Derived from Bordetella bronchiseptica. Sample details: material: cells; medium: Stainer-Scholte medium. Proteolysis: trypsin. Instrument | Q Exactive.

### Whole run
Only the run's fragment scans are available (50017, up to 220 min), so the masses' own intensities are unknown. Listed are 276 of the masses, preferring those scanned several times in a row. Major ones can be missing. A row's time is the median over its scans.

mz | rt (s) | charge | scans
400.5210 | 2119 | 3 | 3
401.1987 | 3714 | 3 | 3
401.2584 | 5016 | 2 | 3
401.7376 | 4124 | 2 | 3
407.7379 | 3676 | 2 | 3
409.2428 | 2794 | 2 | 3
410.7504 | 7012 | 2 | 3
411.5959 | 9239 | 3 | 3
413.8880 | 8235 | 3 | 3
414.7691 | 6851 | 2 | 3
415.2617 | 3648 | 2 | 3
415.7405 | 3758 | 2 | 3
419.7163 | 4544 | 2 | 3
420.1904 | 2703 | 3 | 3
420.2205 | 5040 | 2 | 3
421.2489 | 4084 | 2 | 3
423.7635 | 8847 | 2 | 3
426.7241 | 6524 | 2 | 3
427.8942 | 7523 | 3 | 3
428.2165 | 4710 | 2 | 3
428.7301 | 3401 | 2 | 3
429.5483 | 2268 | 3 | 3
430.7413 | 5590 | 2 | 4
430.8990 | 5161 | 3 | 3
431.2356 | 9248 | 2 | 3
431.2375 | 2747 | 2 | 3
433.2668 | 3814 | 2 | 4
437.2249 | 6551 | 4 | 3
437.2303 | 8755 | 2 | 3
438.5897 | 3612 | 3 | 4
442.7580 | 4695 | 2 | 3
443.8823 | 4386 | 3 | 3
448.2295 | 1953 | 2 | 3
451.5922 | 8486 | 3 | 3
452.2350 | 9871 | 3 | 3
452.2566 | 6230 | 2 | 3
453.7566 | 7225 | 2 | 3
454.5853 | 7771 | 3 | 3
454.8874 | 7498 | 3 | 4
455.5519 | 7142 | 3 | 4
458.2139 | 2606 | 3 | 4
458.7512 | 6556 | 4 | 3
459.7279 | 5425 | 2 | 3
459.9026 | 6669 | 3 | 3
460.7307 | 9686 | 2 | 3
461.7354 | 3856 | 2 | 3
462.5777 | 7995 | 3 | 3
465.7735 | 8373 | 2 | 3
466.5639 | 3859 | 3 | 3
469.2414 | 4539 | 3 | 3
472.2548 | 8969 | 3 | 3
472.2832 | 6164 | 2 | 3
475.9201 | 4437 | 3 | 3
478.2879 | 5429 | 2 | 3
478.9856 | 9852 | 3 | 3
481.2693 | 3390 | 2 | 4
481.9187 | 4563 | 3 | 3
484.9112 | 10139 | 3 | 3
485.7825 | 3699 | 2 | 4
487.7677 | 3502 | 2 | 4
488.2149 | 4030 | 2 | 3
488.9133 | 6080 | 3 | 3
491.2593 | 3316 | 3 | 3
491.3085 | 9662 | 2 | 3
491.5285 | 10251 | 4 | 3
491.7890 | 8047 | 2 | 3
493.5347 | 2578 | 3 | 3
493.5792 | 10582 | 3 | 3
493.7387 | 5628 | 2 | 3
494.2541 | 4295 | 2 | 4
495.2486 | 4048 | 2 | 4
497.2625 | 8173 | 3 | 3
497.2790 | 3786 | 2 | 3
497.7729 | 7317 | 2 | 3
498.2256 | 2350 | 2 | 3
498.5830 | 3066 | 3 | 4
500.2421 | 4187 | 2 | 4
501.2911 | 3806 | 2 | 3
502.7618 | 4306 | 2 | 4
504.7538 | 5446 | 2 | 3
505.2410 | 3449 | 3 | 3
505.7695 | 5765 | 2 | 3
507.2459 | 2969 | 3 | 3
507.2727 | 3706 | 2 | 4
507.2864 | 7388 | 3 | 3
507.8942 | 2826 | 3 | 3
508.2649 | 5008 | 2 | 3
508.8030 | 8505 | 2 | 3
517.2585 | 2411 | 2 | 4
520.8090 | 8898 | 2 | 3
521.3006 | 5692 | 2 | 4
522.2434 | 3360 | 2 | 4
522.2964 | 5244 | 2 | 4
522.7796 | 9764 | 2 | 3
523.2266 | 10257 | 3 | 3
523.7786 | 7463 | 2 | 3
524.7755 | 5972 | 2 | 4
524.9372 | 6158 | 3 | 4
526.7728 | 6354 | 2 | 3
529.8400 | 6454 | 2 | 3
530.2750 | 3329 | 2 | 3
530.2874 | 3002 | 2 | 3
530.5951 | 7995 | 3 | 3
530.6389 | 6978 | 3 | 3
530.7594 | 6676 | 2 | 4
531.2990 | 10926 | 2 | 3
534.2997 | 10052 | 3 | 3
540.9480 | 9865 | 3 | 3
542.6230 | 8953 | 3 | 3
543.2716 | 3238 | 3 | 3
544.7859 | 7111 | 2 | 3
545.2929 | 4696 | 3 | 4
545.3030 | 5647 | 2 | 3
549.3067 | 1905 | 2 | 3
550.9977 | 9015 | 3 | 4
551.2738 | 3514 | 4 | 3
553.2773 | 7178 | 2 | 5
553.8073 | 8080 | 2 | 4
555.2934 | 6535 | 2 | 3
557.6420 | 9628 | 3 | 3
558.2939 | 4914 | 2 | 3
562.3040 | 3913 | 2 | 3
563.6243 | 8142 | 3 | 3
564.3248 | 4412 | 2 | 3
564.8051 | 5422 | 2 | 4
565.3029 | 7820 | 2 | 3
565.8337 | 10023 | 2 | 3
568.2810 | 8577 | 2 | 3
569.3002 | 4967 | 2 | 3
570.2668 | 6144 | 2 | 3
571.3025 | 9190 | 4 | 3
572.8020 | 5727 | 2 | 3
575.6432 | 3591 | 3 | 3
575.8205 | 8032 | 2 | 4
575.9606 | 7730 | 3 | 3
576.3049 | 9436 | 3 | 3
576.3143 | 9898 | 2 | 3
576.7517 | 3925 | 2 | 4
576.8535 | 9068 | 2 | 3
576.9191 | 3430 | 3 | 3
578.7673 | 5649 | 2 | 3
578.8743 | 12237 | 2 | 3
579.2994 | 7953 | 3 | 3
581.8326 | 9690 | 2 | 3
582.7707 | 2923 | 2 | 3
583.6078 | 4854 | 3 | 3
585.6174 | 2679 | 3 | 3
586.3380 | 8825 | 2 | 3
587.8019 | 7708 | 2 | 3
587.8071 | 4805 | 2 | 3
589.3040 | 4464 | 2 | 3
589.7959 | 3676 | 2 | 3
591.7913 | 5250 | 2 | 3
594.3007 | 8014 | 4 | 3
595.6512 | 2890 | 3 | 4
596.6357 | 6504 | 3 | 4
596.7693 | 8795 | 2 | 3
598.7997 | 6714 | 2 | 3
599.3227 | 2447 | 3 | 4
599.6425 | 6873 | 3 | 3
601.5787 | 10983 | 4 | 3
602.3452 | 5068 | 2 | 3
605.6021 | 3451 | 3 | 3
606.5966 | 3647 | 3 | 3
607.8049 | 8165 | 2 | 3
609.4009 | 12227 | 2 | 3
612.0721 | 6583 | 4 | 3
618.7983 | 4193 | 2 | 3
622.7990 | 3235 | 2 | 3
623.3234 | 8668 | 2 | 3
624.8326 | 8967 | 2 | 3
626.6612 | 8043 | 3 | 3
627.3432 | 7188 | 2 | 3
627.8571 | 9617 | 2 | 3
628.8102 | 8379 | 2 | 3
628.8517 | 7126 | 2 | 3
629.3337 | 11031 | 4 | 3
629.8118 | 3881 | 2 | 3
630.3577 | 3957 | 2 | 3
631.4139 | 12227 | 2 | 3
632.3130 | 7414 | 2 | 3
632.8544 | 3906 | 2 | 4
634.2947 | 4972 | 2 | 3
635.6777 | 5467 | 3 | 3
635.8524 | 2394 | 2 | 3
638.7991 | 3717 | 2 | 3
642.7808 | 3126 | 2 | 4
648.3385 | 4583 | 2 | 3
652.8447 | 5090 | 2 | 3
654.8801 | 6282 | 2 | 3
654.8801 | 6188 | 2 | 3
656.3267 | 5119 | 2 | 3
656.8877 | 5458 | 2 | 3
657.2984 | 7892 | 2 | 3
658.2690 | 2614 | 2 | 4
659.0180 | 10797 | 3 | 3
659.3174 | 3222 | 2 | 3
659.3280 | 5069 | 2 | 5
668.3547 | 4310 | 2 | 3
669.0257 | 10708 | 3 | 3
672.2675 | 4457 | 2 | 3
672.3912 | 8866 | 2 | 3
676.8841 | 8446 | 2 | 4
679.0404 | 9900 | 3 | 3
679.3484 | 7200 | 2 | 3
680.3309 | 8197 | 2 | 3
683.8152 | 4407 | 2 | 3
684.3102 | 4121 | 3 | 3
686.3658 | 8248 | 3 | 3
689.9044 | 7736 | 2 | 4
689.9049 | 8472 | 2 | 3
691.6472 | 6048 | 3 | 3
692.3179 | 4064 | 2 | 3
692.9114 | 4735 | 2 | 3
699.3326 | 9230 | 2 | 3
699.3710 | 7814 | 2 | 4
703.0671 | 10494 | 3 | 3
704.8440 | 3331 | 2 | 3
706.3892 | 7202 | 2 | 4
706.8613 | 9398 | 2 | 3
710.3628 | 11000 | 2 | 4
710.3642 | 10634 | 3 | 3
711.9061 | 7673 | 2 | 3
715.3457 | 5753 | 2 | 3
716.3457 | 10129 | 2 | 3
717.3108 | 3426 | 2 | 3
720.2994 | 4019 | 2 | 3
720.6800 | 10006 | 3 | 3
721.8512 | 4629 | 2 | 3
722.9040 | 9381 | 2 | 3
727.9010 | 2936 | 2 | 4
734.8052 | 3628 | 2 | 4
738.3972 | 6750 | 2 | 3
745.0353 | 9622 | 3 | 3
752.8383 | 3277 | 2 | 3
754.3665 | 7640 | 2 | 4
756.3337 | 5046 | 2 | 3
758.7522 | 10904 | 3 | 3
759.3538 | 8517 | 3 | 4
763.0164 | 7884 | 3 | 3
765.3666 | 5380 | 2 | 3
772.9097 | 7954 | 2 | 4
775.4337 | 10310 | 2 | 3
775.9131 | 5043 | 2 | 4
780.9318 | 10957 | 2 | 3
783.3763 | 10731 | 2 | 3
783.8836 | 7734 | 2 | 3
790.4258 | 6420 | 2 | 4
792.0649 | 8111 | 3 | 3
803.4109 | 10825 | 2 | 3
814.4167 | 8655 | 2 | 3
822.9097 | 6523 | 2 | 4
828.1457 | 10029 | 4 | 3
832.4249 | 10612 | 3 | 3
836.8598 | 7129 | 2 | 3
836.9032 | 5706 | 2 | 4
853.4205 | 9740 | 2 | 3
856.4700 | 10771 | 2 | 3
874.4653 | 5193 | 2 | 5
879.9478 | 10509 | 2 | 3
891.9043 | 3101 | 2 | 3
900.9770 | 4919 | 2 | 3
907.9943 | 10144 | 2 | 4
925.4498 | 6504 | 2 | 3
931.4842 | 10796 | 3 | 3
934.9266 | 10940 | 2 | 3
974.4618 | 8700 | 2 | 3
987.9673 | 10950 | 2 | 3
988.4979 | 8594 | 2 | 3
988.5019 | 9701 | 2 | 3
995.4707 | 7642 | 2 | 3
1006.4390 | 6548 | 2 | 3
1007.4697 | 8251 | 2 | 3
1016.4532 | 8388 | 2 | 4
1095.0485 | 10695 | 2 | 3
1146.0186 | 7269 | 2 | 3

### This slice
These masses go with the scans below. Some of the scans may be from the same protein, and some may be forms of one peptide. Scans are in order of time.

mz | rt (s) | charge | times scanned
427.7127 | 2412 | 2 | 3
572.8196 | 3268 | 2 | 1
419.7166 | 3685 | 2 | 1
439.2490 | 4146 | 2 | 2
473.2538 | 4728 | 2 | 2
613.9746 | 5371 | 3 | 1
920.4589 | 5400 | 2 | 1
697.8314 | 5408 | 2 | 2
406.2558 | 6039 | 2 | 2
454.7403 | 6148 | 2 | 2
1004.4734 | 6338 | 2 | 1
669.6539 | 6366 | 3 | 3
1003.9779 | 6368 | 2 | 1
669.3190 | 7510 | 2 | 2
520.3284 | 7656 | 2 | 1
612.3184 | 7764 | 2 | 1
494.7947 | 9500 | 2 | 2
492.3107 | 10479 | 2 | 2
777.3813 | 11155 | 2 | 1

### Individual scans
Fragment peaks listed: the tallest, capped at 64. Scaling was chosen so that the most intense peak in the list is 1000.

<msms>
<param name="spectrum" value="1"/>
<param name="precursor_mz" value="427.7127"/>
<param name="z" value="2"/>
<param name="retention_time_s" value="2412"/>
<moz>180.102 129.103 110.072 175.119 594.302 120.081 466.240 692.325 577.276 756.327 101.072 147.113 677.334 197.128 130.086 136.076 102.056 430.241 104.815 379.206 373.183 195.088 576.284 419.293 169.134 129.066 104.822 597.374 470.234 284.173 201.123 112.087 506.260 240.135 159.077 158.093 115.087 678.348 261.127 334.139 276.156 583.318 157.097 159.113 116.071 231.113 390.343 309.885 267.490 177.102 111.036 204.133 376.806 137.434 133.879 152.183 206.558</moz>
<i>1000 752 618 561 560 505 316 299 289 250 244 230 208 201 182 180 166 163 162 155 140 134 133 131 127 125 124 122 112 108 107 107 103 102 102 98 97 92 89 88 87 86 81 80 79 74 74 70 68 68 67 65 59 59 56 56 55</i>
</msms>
Marked peaks: y1+ at 175.119 | y3+ at 379.206 | y4+ at 466.240 | y5+ at 594.302 | b2+ at 261.127 | y1-NH3+ at 158.093 | y5-H2O+ at 576.284 | y5-NH3+ at 577.276 | y6-CH4SO+ at 677.334 | b2-CH4SO+ at 197.128 | immonium Q at 101.072 | immonium R-NH3 at 112.087 | immonium F at 120.081
Possible identities:
1) LM[Oxidation]QSGFR (confidence 0.95)
Source protein: DNA-directed RNA polymerase subunit beta' (rpoC, Q7WRD8)

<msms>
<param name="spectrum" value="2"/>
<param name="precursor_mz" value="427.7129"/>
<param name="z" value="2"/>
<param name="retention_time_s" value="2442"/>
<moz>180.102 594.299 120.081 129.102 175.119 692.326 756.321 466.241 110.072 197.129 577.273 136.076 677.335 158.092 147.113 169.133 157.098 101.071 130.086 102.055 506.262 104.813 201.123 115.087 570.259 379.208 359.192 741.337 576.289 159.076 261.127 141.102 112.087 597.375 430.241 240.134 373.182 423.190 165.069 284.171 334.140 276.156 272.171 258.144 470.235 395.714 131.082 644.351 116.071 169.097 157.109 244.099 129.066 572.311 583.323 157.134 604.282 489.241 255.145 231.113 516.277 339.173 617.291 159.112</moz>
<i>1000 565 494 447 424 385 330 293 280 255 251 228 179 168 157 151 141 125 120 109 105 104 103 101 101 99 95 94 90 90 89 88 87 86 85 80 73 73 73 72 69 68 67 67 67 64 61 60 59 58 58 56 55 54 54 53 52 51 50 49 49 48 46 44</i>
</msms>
Same precursor as scan 1. The peaks in common include scan 1's b2+, y1+, y3+, y4+ and y5+.
Marked peaks: y1+ at 175.119 | y3+ at 379.208 | y4+ at 466.241 | y5+ at 594.299 | y6+ at 741.337 | b2+ at 261.127 | y1-H2O+ at 157.109 | y1-NH3+ at 158.092 | y5-H2O+ at 576.289 | y5-NH3+ at 577.273 | y6-CH4SO+ at 677.335 | b2-CH4SO+ at 197.129 | parent-CH4SO++ at 395.714 | immonium Q at 101.071 | immonium R-NH3 at 112.087 | immonium F at 120.081
Possible identities:
1) LM[Oxidation]QSGFR (confidence 0.99)
Source protein: DNA-directed RNA polymerase subunit beta' (rpoC, Q7WRD8)

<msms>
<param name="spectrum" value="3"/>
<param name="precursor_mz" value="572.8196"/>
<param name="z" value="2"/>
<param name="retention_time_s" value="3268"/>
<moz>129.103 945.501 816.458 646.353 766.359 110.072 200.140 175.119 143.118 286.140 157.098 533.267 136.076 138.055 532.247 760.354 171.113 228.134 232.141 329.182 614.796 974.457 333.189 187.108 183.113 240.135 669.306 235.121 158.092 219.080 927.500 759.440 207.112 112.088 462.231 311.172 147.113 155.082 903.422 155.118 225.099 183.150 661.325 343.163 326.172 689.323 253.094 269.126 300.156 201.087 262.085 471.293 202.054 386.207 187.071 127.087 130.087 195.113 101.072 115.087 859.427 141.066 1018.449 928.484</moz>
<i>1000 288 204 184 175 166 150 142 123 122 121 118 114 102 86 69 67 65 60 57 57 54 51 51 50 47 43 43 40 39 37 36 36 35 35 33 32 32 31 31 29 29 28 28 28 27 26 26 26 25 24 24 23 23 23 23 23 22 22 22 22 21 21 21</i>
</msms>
Marked peaks: y1+ at 175.119 | y3+ at 333.189 | y4+ at 462.231 | y5+ at 533.267 | y6+ at 646.353 | y7+ at 759.440 | y8+ at 816.458 | y9+ at 945.501 | b2+ at 200.140 | b3+ at 329.182 | b4+ at 386.207 | y1-NH3+ at 158.092 | b2-NH3+ at 183.113 | b3-H2O+ at 311.172 | internal-EGI at 300.156 | immonium R-NH3 at 112.088
Possible identities:
1) AKEGILAEASR (confidence 0.99)
Source protein: DNA-directed RNA polymerase subunit beta' (rpoC, Q7WRD8)
Probable second peptide in the scan: GVAM[Oxidation]NPIDHPHGGGEGR, 3+, precursor 572.93. Ions: b2+ at 157.098 | b3+ at 228.134 | y2+ at 232.141 | y6+ at 532.247 | y7+ at 669.306 | y8+ at 766.359 | y9+ at 903.422 | y10+ at 1018.449

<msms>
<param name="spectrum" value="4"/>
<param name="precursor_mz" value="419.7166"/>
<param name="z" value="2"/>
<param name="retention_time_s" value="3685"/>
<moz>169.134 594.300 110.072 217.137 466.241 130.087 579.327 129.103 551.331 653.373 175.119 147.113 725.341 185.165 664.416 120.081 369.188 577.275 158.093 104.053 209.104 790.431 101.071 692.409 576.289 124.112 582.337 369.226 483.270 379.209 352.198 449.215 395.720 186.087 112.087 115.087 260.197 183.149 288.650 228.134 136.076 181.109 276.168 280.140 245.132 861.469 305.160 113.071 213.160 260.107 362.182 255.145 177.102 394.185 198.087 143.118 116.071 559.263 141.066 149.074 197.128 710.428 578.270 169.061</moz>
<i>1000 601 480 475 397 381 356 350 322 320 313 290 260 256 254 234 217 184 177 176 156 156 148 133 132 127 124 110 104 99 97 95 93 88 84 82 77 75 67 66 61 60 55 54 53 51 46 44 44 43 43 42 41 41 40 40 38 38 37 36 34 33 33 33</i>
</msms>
Relative to scan 1, the neutral mass is about 15.99 Da lighter. The peaks in common include scan 1's y1+, y3+, y4+ and y5+. Moved by the same mass: that scan's b2+ to 245.132.
Marked peaks: y1+ at 175.119 | y3+ at 379.209 | y4+ at 466.241 | y5+ at 594.300 | y6+ at 725.341 | b2+ at 245.132 | y1-NH3+ at 158.093 | y2-NH3+ at 305.160 | y3-NH3+ at 362.182 | y4-NH3+ at 449.215 | y5-H2O+ at 576.289 | y5-NH3+ at 577.275 | y5-H2O++ at 288.650 | a2+ at 217.137 | immonium Q at 101.071 | immonium M at 104.053 | immonium R-NH3 at 112.087 | immonium F at 120.081
Possible identities:
1) LMQSGFR (confidence 0.99)
Source protein: DNA-directed RNA polymerase subunit beta' (rpoC, Q7WRD8)

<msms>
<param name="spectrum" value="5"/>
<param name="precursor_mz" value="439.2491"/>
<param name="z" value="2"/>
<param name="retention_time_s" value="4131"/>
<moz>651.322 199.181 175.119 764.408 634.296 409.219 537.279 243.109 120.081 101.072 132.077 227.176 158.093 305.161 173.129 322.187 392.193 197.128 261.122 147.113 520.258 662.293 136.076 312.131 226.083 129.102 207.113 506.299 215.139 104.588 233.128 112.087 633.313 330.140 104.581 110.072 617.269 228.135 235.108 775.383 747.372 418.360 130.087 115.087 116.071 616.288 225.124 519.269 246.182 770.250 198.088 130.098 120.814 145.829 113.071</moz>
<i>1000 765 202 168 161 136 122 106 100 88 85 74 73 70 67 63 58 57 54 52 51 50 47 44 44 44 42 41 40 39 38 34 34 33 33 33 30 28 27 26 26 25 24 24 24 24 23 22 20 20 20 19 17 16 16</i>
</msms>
Marked peaks: y1+ at 175.119 | y2+ at 322.187 | y3+ at 409.219 | y4+ at 537.279 | y5+ at 651.322 | y6+ at 764.408 | b2+ at 227.176 | y1-NH3+ at 158.093 | y2-NH3+ at 305.161 | y3-NH3+ at 392.193 | y4-H2O+ at 519.269 | y4-NH3+ at 520.258 | y5-H2O+ at 633.313 | y5-NH3+ at 634.296 | a2+ at 199.181 | internal-SF-CO at 207.113 | internal-IN at 228.135 | internal-SF at 235.108 | internal-NQ at 243.109 | internal-NQS-H2O at 312.131 | internal-NQS at 330.140 | immonium Q at 101.072 | immonium R-NH3 at 112.087 | immonium F at 120.081
Possible identities:
1) LINQSFR (confidence 0.99)
Source protein: DNA-directed RNA polymerase subunit beta' (rpoC, Q7WRD8)

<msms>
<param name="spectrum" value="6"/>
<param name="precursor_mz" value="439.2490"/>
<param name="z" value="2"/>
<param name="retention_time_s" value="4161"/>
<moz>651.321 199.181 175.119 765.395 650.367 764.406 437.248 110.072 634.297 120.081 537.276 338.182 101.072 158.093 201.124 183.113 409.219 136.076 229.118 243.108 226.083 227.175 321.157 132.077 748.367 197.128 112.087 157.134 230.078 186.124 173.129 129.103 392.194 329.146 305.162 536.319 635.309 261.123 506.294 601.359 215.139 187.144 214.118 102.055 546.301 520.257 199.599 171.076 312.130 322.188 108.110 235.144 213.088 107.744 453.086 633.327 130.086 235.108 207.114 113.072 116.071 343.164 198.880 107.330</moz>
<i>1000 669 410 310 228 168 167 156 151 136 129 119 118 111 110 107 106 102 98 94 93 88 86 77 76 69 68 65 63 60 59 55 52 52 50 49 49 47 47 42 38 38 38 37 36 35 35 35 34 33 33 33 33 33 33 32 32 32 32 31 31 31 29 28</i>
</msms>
The same precursor as scan 5. The peaks in common include scan 5's b2+, y1+, y2+, y3+, y4+, y5+ and y6+.
Marked peaks: y1+ at 175.119 | y2+ at 322.188 | y3+ at 409.219 | y4+ at 537.276 | y5+ at 651.321 | y6+ at 764.406 | b2+ at 227.175 | y1-NH3+ at 158.093 | y2-NH3+ at 305.162 | y3-NH3+ at 392.194 | y5-NH3+ at 634.297 | a2+ at 199.181 | internal-SF-CO at 207.114 | internal-SF at 235.108 | internal-NQ at 243.108 | immonium Q at 101.072 | immonium R-NH3 at 112.087 | immonium F at 120.081
Possible identities:
1) LINQSFR (confidence 0.99)
Source protein: DNA-directed RNA polymerase subunit beta' (rpoC, Q7WRD8)
Probable second peptide in the scan: LDNVVYR, 2+, precursor 439.74. Ions: b2+ at 229.118 | y2+ at 338.182 | b3+ at 343.164 | y3+ at 437.248 | y4+ at 536.319 | y5+ at 650.367

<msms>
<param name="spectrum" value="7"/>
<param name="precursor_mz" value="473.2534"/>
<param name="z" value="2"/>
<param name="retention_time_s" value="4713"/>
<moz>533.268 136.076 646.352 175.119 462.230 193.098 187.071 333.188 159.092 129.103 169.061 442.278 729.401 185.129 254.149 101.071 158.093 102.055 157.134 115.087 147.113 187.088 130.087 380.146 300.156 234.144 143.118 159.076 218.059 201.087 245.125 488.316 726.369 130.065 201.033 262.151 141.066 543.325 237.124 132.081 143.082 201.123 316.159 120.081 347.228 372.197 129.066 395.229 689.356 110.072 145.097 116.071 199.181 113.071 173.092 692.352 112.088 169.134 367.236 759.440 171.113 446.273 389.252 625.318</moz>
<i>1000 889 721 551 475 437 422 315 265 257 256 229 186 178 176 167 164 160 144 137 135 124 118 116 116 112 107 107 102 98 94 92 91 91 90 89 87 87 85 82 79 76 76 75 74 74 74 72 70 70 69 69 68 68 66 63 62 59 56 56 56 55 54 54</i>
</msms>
Against scan 3, this peptide measures about 199.13 Da lighter. Shared peaks include that scan's y1+, y3+, y4+, y5+, y6+ and y7+. Moved by the same mass: scan 3's b4+ to 187.071 (b2+ here).
Marked peaks: y1+ at 175.119 | y2+ at 262.151 | y3+ at 333.188 | y4+ at 462.230 | y5+ at 533.268 | y6+ at 646.352 | y7+ at 759.440 | b2+ at 187.071 | b3+ at 300.156 | y1-NH3+ at 158.093 | y2-NH3+ at 245.125 | y3-NH3+ at 316.159 | b2-H2O+ at 169.061 | b4-H2O+ at 395.229 | a1+ at 102.055 | a2+ at 159.076 | internal-GI-CO at 143.118 | internal-LA-CO at 157.134 | internal-GI at 171.113 | internal-AE-CO at 173.092 | internal-LA at 185.129 | internal-AE at 201.087 | immonium R-NH3 at 112.088
Possible identities:
1) EGILAEASR (confidence 0.99)
Source protein: DNA-directed RNA polymerase subunit beta' (rpoC, Q7WRD8)

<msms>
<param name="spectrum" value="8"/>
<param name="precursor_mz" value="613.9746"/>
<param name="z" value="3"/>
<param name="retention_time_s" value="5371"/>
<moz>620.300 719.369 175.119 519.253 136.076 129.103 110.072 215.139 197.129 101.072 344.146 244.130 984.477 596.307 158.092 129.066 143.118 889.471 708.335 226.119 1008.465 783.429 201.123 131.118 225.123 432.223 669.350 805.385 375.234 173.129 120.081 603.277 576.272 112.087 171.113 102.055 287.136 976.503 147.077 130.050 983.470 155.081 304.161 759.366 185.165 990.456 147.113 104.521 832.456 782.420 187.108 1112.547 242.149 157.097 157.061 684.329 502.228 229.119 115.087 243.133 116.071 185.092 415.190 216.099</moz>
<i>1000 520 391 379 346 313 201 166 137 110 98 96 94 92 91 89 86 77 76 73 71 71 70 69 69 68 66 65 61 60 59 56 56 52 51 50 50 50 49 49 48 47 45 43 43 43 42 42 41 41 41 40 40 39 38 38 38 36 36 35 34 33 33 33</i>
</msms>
Marked peaks: y1+ at 175.119 | y2+ at 304.161 | y3+ at 432.223 | y4+ at 519.253 | y5+ at 620.300 | y6+ at 719.369 | y7+ at 832.456 | y8+ at 889.471 | y9+ at 976.503 | b2+ at 243.133 | b9+ at 1008.465 | y1-NH3+ at 158.092 | y2-NH3+ at 287.136 | y3-NH3+ at 415.190 | y4-NH3+ at 502.228 | y5-NH3+ at 603.277 | b2-H2O+ at 225.123 | b5-H2O+ at 596.307 | b6-H2O+ at 759.366 | b9-H2O+ at 990.456 | a1+ at 102.055 | a2+ at 215.139 | internal-GL-CO at 143.118 | internal-GL at 171.113 | internal-VT-CO at 173.129 | internal-VT at 201.123 | internal-SQ at 216.099 | internal-ID at 229.119 | internal-DK at 244.130 | immonium Q at 101.072 | immonium R-NH3 at 112.087 | immonium Y at 136.076
Possible identities:
1) EIDKQYSSGLVTSQER (confidence 0.99)
Source protein: DNA-directed RNA polymerase subunit beta' (rpoC, Q7WRD8)

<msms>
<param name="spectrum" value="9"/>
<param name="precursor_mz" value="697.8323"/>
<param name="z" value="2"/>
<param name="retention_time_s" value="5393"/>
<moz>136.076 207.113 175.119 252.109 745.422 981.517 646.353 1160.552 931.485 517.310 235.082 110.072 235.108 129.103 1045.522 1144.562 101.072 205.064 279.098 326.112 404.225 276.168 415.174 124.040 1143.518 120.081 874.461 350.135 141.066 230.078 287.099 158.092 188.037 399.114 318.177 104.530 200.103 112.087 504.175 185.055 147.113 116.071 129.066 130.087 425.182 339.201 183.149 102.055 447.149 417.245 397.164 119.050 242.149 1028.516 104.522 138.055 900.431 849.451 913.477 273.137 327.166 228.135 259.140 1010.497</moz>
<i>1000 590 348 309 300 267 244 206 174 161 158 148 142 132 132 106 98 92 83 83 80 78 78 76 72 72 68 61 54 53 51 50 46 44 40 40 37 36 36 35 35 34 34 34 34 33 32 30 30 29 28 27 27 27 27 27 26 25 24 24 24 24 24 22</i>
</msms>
Marked peaks: y1+ at 175.119 | y2+ at 276.168 | y3+ at 404.225 | y4+ at 517.310 | y5+ at 646.353 | y6+ at 745.422 | y7+ at 874.461 | y8+ at 931.485 | y9+ at 1045.522 | y10+ at 1160.552 | b2+ at 235.108 | b3+ at 350.135 | y1-NH3+ at 158.092 | y2-NH3+ at 259.140 | y8-H2O+ at 913.477 | y10-NH3+ at 1143.518 | b4-NH3+ at 447.149 | b5-NH3+ at 504.175 | a2+ at 207.113 | internal-DN at 230.078 | internal-LQ at 242.149 | internal-YD at 279.098 | internal-DNG at 287.099 | immonium Q at 101.072 | immonium E at 102.055 | immonium R-NH3 at 112.087 | immonium Y at 136.076
Possible identities:
1) AYDNGEVELQTR (confidence 0.99)
Source protein: DNA-directed RNA polymerase subunit beta' (rpoC, Q7WRD8)

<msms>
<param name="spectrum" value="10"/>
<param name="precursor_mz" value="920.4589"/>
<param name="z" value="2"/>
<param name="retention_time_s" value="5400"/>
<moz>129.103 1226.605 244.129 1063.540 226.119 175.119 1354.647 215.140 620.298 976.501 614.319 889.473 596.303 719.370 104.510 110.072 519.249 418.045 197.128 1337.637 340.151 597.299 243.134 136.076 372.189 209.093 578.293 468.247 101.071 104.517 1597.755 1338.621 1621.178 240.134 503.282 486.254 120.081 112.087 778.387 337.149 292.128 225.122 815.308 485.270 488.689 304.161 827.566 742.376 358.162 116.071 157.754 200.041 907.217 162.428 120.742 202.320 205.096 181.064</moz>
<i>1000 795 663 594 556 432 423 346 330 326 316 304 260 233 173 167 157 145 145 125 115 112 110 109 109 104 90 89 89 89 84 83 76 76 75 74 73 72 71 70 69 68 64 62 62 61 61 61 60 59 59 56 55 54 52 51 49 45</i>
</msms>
The same neutral mass as scan 8, at another charge and at about the same time. Shared peaks include scan 8's b2+, y1+, y2+, y4+, y5+, y6+, y8+ and y9+.
Marked peaks: y1+ at 175.119 | y2+ at 304.161 | y4+ at 519.249 | y5+ at 620.298 | y6+ at 719.370 | y8+ at 889.473 | y9+ at 976.501 | y10+ at 1063.540 | y11+ at 1226.605 | y12+ at 1354.647 | y14+ at 1597.755 | b2+ at 243.134 | b3+ at 358.162 | b4+ at 486.254 | b5+ at 614.319 | y12-NH3+ at 1337.637 | b2-H2O+ at 225.122 | b3-H2O+ at 340.151 | b4-H2O+ at 468.247 | b5-H2O+ at 596.303 | b5-NH3+ at 597.299 | a2+ at 215.140 | internal-DK at 244.129 | internal-QY at 292.128 | internal-DKQ at 372.189 | internal-IDKQ at 485.270 | immonium Q at 101.071 | immonium R-NH3 at 112.087 | immonium Y at 136.076
Possible identities:
1) EIDKQYSSGLVTSQER (confidence 0.99)
Source protein: DNA-directed RNA polymerase subunit beta' (rpoC, Q7WRD8)

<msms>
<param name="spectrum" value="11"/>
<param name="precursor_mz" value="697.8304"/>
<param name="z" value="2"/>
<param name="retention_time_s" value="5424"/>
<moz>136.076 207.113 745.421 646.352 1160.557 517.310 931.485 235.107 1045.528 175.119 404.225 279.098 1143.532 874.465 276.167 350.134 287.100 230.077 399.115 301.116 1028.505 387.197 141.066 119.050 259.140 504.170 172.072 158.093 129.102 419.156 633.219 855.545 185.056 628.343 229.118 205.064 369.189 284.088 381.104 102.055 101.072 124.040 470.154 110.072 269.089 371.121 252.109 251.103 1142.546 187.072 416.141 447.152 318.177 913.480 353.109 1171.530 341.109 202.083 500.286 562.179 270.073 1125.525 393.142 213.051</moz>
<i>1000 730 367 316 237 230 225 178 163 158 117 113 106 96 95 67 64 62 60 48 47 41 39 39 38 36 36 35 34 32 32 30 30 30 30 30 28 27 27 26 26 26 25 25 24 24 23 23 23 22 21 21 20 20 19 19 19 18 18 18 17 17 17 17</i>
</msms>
The same precursor as scan 9. Shared peaks include scan 9's y3+, y4+, y5+, y6+, y7+, y8+, y9+ and y10+.
Marked peaks: y1+ at 175.119 | y2+ at 276.167 | y3+ at 404.225 | y4+ at 517.310 | y5+ at 646.352 | y6+ at 745.421 | y7+ at 874.465 | y8+ at 931.485 | y9+ at 1045.528 | y10+ at 1160.557 | b2+ at 235.107 | b3+ at 350.134 | y1-NH3+ at 158.093 | y2-NH3+ at 259.140 | y3-NH3+ at 387.197 | y4-NH3+ at 500.286 | y5-H2O+ at 628.343 | y8-H2O+ at 913.480 | y9-NH3+ at 1028.505 | y10-H2O+ at 1142.546 | y10-NH3+ at 1143.532 | b4-NH3+ at 447.152 | b5-NH3+ at 504.170 | b6-NH3+ at 633.219 | a2+ at 207.113 | internal-NG at 172.072 | internal-GE at 187.072 | internal-DN-CO at 202.083 | internal-EV at 229.118 | internal-DN at 230.077 | internal-YD-CO at 251.103 | internal-YD at 279.098 | internal-DNG at 287.100 | internal-NGE at 301.116 | internal-YDN at 393.142 | internal-DNGE at 416.141 | immonium Q at 101.072 | immonium E at 102.055 | immonium Y at 136.076
Possible identities:
1) AYDNGEVELQTR (confidence 0.99)
Source protein: DNA-directed RNA polymerase subunit beta' (rpoC, Q7WRD8)

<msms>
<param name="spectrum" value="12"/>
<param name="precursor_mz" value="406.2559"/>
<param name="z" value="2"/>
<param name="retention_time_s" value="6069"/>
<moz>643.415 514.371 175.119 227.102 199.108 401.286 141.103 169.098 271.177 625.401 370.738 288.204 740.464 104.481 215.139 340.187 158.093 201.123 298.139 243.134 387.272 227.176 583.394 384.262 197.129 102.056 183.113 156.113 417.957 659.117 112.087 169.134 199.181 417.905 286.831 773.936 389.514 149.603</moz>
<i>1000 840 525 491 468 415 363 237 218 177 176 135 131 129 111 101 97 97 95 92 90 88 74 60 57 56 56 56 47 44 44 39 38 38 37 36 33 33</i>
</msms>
Marked peaks: y1+ at 175.119 | y2+ at 288.204 | y3+ at 401.286 | y4+ at 514.371 | y5+ at 643.415 | y6+ at 740.464 | y6++ at 370.738 | b2+ at 169.098 | b3+ at 298.139 | y1-NH3+ at 158.093 | y2-NH3+ at 271.177 | y3-NH3+ at 384.262 | y5-H2O+ at 625.401 | a2+ at 141.103 | internal-PE-CO at 199.108 | internal-II-CO at 199.181 | internal-EI-CO at 215.139 | internal-PE at 227.102 | internal-II at 227.176 | internal-EI at 243.134 | internal-PEI at 340.187 | immonium E at 102.056 | immonium R-NH3 at 112.087
Possible identities:
1) APEIILR (confidence 0.99)
Source protein: DNA-directed RNA polymerase subunit beta' (rpoC, Q7WRD8)

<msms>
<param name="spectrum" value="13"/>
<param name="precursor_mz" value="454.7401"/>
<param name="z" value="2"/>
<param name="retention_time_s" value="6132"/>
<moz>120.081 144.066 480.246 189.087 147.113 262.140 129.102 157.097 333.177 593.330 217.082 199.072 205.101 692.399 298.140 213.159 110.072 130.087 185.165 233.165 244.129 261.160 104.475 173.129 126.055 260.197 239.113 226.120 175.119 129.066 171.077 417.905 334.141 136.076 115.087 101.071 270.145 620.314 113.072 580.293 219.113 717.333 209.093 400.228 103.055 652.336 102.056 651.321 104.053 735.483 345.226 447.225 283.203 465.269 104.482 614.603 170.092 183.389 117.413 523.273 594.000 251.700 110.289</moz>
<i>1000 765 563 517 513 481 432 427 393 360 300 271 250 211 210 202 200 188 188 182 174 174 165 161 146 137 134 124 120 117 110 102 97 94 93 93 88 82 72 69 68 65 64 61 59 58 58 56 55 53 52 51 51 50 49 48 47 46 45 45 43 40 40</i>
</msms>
Marked peaks: y1+ at 147.113 | y2+ at 262.140 | y3+ at 333.177 | y4+ at 480.246 | y5+ at 593.330 | y6+ at 692.399 | b2+ at 217.082 | y1-H2O+ at 129.102 | y1-NH3+ at 130.087 | y2-H2O+ at 244.129 | b2-H2O+ at 199.072 | b3-H2O+ at 298.140 | a2+ at 189.087 | internal-VI-CO at 185.165 | internal-VI at 213.159 | internal-FA at 219.113 | internal-IF-CO at 233.165 | internal-IF at 261.160 | internal-FAD at 334.141 | internal-IFAD at 447.225 | immonium F at 120.081
Possible identities:
1) DTVIFADK (confidence 0.99)
Source protein: DNA-directed RNA polymerase subunit beta' (rpoC, Q7WRD8)

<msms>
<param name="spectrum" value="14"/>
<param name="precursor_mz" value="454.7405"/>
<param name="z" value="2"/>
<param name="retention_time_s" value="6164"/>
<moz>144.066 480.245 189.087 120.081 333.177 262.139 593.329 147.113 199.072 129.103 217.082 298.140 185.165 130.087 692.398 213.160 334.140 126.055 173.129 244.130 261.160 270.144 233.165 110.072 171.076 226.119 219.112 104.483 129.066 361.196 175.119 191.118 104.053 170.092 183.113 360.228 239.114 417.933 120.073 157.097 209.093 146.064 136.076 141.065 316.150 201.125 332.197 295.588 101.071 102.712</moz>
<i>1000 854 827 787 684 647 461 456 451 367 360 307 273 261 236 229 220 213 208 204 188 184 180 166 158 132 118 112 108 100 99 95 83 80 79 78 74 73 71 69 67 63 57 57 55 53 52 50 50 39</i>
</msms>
The same precursor as scan 13. Recurring here: that scan's b2+, y1+, y2+, y3+, y4+, y5+ and y6+.
Marked peaks: y1+ at 147.113 | y2+ at 262.139 | y3+ at 333.177 | y4+ at 480.245 | y5+ at 593.329 | y6+ at 692.398 | b2+ at 217.082 | b3+ at 316.150 | y1-H2O+ at 129.103 | y1-NH3+ at 130.087 | y2-H2O+ at 244.130 | b2-H2O+ at 199.072 | b3-H2O+ at 298.140 | a2+ at 189.087 | internal-TV-CO at 173.129 | internal-TV-H2O at 183.113 | internal-VI-CO at 185.165 | internal-FA-CO at 191.118 | internal-TV at 201.125 | internal-VI at 213.160 | internal-FA at 219.112 | internal-IF-CO at 233.165 | internal-IF at 261.160 | internal-IFA at 332.197 | internal-FAD at 334.140 | internal-VIF at 360.228 | immonium F at 120.081
Possible identities:
1) DTVIFADK (confidence 0.99)
Source protein: DNA-directed RNA polymerase subunit beta' (rpoC, Q7WRD8)

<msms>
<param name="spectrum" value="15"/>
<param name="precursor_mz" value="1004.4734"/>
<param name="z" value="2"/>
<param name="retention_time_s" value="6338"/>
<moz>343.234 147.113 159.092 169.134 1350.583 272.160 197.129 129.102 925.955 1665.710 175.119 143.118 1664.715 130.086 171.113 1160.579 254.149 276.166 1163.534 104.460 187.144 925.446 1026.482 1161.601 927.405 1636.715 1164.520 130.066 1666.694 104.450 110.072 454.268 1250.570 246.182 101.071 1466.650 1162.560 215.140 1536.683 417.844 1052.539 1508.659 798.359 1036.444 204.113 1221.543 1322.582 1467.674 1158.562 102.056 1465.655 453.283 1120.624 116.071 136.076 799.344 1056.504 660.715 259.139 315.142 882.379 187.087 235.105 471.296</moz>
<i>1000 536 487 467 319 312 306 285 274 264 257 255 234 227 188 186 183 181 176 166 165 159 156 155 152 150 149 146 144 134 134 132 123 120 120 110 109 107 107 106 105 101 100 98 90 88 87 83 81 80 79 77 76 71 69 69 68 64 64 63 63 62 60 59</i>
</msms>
Marked peaks: y1+ at 147.113 | y2+ at 246.182 | y3+ at 343.234 | y4+ at 471.296 | b2+ at 215.140 | b9+ at 1164.520 | b10+ at 1221.543 | b11+ at 1350.583 | b13+ at 1664.715 | y1-H2O+ at 129.102 | y1-NH3+ at 130.086 | y4-H2O+ at 453.283 | y4-NH3+ at 454.268 | b2-H2O+ at 197.129 | a2+ at 187.144 | a11+ at 1322.582 | immonium Q at 101.071 | immonium E at 102.056 | immonium Y at 136.076 | immonium W at 159.092 | b13+ isotope at 1665.710
Possible identities:
1) LTEYERDEQGEWQPVK picked at isotope +1 (confidence 0.99)
Source protein: DNA-directed RNA polymerase subunit beta' (rpoC, Q7WRD8)

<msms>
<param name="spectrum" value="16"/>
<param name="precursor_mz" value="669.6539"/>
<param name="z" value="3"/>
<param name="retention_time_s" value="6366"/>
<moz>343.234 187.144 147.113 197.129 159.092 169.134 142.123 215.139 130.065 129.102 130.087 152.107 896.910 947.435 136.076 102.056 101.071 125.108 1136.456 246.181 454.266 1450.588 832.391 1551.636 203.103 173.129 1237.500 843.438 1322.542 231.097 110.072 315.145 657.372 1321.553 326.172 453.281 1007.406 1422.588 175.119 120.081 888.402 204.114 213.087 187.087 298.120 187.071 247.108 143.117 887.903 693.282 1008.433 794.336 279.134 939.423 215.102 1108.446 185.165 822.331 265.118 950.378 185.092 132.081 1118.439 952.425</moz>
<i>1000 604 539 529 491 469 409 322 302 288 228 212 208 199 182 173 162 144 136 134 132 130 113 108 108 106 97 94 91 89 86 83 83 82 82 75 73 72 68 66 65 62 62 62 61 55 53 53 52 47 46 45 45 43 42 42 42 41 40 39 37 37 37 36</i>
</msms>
Marked peaks: y1+ at 147.113 | y2+ at 246.181 | y3+ at 343.234 | y5+ at 657.372 | y7+ at 843.438 | y13++ at 832.391 | y14++ at 896.910 | y15++ at 947.435 | b2+ at 215.139 | y1-H2O+ at 129.102 | y1-NH3+ at 130.087 | y4-H2O+ at 453.281 | y4-NH3+ at 454.266 | y14-H2O++ at 887.903 | y14-NH3++ at 888.402 | b2-H2O+ at 197.129 | b3-H2O+ at 326.172 | a2+ at 187.144 | internal-GE at 187.071 | internal-TE-CO at 203.103 | internal-TE-H2O at 213.087 | internal-TE at 231.097 | internal-WQ at 315.145 | immonium Q at 101.071 | immonium E at 102.056 | immonium Y at 136.076 | immonium W at 159.092
Possible identities:
1) LTEYERDEQGEWQPVK (confidence 0.99)
Source protein: DNA-directed RNA polymerase subunit beta' (rpoC, Q7WRD8)

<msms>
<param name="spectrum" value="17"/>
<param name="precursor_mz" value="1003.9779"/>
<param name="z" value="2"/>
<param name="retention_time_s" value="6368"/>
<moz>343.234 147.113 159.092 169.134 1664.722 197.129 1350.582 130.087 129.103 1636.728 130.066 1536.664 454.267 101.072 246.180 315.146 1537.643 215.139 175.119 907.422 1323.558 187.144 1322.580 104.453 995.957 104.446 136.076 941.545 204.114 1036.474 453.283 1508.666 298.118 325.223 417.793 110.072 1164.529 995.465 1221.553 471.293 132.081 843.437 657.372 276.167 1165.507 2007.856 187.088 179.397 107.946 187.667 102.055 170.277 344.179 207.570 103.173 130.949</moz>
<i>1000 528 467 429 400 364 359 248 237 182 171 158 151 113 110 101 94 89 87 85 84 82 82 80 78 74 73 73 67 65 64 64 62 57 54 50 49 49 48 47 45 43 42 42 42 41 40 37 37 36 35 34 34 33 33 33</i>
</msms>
The same neutral mass as scan 16, in a different charge state and at about the same time. Shared peaks include scan 16's b2+, y1+, y2+, y3+, y5+ and y7+.
Marked peaks: y1+ at 147.113 | y2+ at 246.180 | y3+ at 343.234 | y4+ at 471.293 | y5+ at 657.372 | y7+ at 843.437 | b2+ at 215.139 | b3+ at 344.179 | b7+ at 907.422 | b9+ at 1164.529 | b11+ at 1350.582 | b12+ at 1536.664 | b13+ at 1664.722 | y1-H2O+ at 129.103 | y1-NH3+ at 130.087 | y3-H2O+ at 325.223 | y4-H2O+ at 453.283 | y4-NH3+ at 454.267 | b2-H2O+ at 197.129 | a2+ at 187.144 | a11+ at 1322.580 | a12+ at 1508.666 | a13+ at 1636.728 | parent-NH3++ at 995.465 | internal-WQ at 315.146 | immonium Q at 101.072 | immonium E at 102.055 | immonium Y at 136.076 | immonium W at 159.092
Possible identities:
1) LTEYERDEQGEWQPVK (confidence 0.99)
Source protein: DNA-directed RNA polymerase subunit beta' (rpoC, Q7WRD8)

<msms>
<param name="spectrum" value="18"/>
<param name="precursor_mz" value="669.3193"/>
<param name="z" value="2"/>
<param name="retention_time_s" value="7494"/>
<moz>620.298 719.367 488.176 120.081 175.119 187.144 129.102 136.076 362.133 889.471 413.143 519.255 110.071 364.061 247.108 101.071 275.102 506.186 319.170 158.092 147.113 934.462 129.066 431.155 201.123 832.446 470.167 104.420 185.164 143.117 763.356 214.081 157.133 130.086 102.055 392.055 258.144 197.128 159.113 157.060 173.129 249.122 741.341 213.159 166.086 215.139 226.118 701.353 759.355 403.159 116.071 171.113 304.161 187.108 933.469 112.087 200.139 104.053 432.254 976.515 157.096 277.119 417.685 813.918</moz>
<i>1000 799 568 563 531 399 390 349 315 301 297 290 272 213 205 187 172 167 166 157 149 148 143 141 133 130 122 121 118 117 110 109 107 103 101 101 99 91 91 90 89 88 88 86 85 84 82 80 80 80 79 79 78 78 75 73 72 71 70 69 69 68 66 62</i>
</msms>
Compared with scan 8, the neutral mass is about 502.28 Da lighter. Shared peaks include scan 8's y1+, y2+, y4+, y5+, y6+, y7+, y8+ and y9+. Moved by the same mass: that scan's b9+ to 506.186 (b5+ here).
Marked peaks: y1+ at 175.119 | y2+ at 304.161 | y4+ at 519.255 | y5+ at 620.298 | y6+ at 719.367 | y7+ at 832.446 | y8+ at 889.471 | y9+ at 976.515 | b2+ at 275.102 | b3+ at 362.133 | b5+ at 506.186 | y1-NH3+ at 158.092 | y6-H2O+ at 701.353 | b4-H2O+ at 431.155 | b5-H2O+ at 488.176 | a2+ at 247.108 | internal-GL-CO at 143.117 | internal-GL at 171.113 | internal-VT-CO at 173.129 | internal-LV-CO at 185.164 | internal-VT at 201.123 | internal-LV at 213.159 | internal-SGL at 258.144 | immonium Q at 101.071 | immonium E at 102.055 | immonium R-NH3 at 112.087 | immonium Y at 136.076
Possible identities:
1) [Gln->pyro-Glu]-QYSSGLVTSQER (confidence 0.99)
Source protein: DNA-directed RNA polymerase subunit beta' (rpoC, Q7WRD8)

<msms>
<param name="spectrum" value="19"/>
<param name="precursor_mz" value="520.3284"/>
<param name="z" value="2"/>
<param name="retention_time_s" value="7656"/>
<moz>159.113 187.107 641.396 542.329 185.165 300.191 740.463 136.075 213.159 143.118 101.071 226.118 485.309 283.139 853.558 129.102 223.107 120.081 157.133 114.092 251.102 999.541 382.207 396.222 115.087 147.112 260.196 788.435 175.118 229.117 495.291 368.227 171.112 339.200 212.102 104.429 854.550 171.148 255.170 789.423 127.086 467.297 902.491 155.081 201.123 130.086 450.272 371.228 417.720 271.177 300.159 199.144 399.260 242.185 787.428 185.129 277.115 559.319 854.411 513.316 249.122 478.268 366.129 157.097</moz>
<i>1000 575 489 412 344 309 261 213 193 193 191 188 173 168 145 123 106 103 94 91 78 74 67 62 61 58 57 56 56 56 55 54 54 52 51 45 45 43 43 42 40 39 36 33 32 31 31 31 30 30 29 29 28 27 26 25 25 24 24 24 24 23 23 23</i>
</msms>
Marked peaks: y1+ at 147.112 | y2+ at 260.196 | y4+ at 485.309 | y5+ at 542.329 | y6+ at 641.396 | y7+ at 740.463 | y8+ at 853.558 | b2+ at 187.107 | b3+ at 300.191 | b4+ at 399.260 | y1-H2O+ at 129.102 | y1-NH3+ at 130.086 | y2-H2O+ at 242.185 | y3-NH3+ at 371.228 | y4-H2O+ at 467.297 | a2+ at 159.113 | internal-GP-CO at 127.086 | internal-GP at 155.081 | internal-VG at 157.097 | internal-VV-CO at 171.148 | internal-VI-CO at 185.165 | internal-VV at 199.144 | internal-VI at 213.159 | internal-PQ at 226.118 | internal-GPQ at 283.139 | internal-PQL at 339.200 | internal-VGPQ at 382.207 | internal-GPQL at 396.222 | immonium Q at 101.071
Possible identities:
1) SVIVVGPQLK (confidence 0.99)
Source protein: DNA-directed RNA polymerase subunit beta' (rpoC, Q7WRD8)

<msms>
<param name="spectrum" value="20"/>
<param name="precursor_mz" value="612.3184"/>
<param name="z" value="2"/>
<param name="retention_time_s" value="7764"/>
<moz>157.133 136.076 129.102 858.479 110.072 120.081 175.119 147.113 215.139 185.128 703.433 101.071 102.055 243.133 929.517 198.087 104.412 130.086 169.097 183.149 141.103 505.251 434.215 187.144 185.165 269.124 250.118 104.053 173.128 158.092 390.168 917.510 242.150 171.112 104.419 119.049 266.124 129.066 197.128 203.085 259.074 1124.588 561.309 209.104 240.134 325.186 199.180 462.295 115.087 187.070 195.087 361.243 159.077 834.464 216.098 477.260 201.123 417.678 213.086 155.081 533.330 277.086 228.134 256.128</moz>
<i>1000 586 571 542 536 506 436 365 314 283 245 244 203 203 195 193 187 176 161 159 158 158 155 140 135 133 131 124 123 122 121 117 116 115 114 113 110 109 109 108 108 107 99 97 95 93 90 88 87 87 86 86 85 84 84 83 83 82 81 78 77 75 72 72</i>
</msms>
Marked peaks: y1+ at 147.113 | y3+ at 361.243 | y4+ at 462.295 | y5+ at 533.330 | y7+ at 703.433 | b2+ at 243.133 | b3+ at 390.168 | y1-H2O+ at 129.102 | y1-NH3+ at 130.086 | y9-CH4SO+ at 917.510 | a2+ at 215.139 | immonium E at 102.055 | immonium M at 104.053
Possible identities:
1) LEM[Oxidation]MGLATTIK (confidence 0.90)
Source protein: DNA-directed RNA polymerase subunit beta' (rpoC, Q7WRD8)

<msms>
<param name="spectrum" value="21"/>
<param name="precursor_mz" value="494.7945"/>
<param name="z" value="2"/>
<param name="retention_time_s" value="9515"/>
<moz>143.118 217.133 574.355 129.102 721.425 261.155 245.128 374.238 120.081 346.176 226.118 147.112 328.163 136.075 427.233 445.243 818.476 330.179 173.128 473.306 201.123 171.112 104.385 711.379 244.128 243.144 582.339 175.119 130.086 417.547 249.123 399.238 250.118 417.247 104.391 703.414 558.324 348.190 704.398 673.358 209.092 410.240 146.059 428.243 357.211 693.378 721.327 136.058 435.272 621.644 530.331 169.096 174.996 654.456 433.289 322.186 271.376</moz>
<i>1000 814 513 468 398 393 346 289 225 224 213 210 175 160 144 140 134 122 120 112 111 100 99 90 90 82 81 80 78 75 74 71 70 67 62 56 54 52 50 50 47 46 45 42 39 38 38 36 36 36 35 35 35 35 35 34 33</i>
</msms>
Marked peaks: y1+ at 147.112 | y2+ at 261.155 | y3+ at 374.238 | y4+ at 473.306 | y5+ at 574.355 | y6+ at 721.425 | y7+ at 818.476 | b2+ at 171.112 | y1-H2O+ at 129.102 | y1-NH3+ at 130.086 | y2-H2O+ at 243.144 | y2-NH3+ at 244.128 | y3-NH3+ at 357.211 | y6-H2O+ at 703.414 | y6-NH3+ at 704.398 | a2+ at 143.118 | internal-TV-CO at 173.128 | internal-TV at 201.123 | internal-PF-CO at 217.133 | internal-PF at 245.128 | internal-FT at 249.123 | internal-PFT-H2O at 328.163 | internal-FTV-H2O at 330.179 | internal-PFT at 346.176 | internal-FTV at 348.190 | internal-PFTV at 445.243 | internal-PFTVL at 558.324 | immonium F at 120.081
Possible identities:
1) GLPFTVLNK (confidence 0.99)
Source protein: DNA-directed RNA polymerase subunit beta' (rpoC, Q7WRD8)

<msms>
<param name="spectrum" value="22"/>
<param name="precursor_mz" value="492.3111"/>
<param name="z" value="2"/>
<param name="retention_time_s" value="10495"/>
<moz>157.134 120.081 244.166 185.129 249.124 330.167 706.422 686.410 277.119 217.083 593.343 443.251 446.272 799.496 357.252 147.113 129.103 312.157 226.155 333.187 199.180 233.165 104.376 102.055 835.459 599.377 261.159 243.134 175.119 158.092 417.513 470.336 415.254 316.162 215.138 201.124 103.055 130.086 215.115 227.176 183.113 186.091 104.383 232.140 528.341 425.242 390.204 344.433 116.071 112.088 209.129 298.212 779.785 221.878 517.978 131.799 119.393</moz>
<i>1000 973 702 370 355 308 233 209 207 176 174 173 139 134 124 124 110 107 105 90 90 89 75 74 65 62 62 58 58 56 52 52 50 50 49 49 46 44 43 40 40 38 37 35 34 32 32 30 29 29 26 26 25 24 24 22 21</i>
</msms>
Marked peaks: y1+ at 147.113 | y2+ at 244.166 | y3+ at 357.252 | y4+ at 470.336 | y5+ at 599.377 | y6+ at 686.410 | y7+ at 799.496 | b2+ at 185.129 | b3+ at 298.212 | y1-H2O+ at 129.103 | y1-NH3+ at 130.086 | y2-H2O+ at 226.155 | a2+ at 157.134 | internal-LSE-H2O at 312.157 | internal-LSE at 330.167 | internal-LLSE at 443.251 | immonium E at 102.055
Possible identities:
1) ALLSEILPK (confidence 0.99)
Source protein: DNA-directed RNA polymerase subunit beta' (rpoC, Q7WRD8)
Probable second peptide in the scan: FELFITGR, 2+, precursor 491.77. Ions: y1+ at 175.119 | y2+ at 232.140 | b2+ at 277.119 | y3+ at 333.187 | b3+ at 390.204 | y4+ at 446.272 | y5+ at 593.343 | y6+ at 706.422

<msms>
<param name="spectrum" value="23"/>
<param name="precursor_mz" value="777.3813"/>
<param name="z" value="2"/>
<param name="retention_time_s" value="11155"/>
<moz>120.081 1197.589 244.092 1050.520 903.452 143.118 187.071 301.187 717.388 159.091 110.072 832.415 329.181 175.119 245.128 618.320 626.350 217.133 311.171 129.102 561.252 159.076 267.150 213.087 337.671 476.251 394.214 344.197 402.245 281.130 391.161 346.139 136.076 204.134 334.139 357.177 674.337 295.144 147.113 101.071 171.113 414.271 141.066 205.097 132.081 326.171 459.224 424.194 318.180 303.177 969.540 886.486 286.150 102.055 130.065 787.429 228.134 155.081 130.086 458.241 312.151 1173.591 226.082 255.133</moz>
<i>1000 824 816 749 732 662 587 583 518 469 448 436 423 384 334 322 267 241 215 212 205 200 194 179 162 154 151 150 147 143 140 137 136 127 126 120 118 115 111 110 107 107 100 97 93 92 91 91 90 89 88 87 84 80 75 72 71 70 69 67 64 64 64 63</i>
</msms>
Marked peaks: y1+ at 175.119 | y2+ at 303.177 | y3+ at 402.245 | y5+ at 618.320 | y6+ at 717.388 | y7+ at 832.415 | y8+ at 903.452 | y9+ at 1050.520 | y10+ at 1197.589 | b2+ at 187.071 | b3+ at 244.092 | b4+ at 357.177 | y2-NH3+ at 286.150 | b3-H2O+ at 226.082 | a2+ at 159.076 | a4+ at 329.181 | internal-GI-CO at 143.118 | internal-GI at 171.113 | internal-VQ at 228.134 | internal-FF-CO at 267.150 | internal-FF at 295.144 | internal-GIF at 318.180 | internal-FAD at 334.139 | immonium Q at 101.071 | immonium E at 102.055 | immonium F at 120.081
Possible identities:
1) GEGIFFADVSEVQR (confidence 0.99)
Source protein: DNA-directed RNA polymerase subunit beta' (rpoC, Q7WRD8)

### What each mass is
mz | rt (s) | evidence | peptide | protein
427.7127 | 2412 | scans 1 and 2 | LM[Oxidation]QSGFR | rpoC
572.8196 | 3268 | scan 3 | AKEGILAEASR | rpoC
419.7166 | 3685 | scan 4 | LMQSGFR | rpoC
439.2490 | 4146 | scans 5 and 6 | LINQSFR | rpoC
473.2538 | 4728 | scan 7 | EGILAEASR | rpoC
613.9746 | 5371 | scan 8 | EIDKQYSSGLVTSQER | rpoC
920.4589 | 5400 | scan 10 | EIDKQYSSGLVTSQER | rpoC
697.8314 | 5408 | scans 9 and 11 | AYDNGEVELQTR | rpoC
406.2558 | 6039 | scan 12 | APEIILR | rpoC
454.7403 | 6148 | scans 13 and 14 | DTVIFADK | rpoC
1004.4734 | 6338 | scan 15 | LTEYERDEQGEWQPVK picked at isotope +1 | rpoC
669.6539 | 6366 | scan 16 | LTEYERDEQGEWQPVK | rpoC
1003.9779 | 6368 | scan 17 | LTEYERDEQGEWQPVK | rpoC
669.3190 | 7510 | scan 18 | [Gln->pyro-Glu]-QYSSGLVTSQER | rpoC
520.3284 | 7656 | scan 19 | SVIVVGPQLK | rpoC
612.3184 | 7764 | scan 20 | LEM[Oxidation]MGLATTIK | rpoC
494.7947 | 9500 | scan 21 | GLPFTVLNK | rpoC
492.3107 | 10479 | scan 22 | ALLSEILPK | rpoC
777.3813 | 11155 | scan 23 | GEGIFFADVSEVQR | rpoC

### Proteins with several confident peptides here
- Scans 1, 2, 3, 4, 5, 6, 7, 8, 9, 10, 11, 12, 13, 14, 15, 16, 17, 18, 19, 20, 21, 22 and 23: 15 peptides of DNA-directed RNA polymerase subunit beta' (rpoC, Q7WRD8). These scans cover residues 287-293, 353-362, 385-395, 522-547, 552-567, 577-594, 604-610, 616-630, 649-659 and 663-678 of its 1414 residues.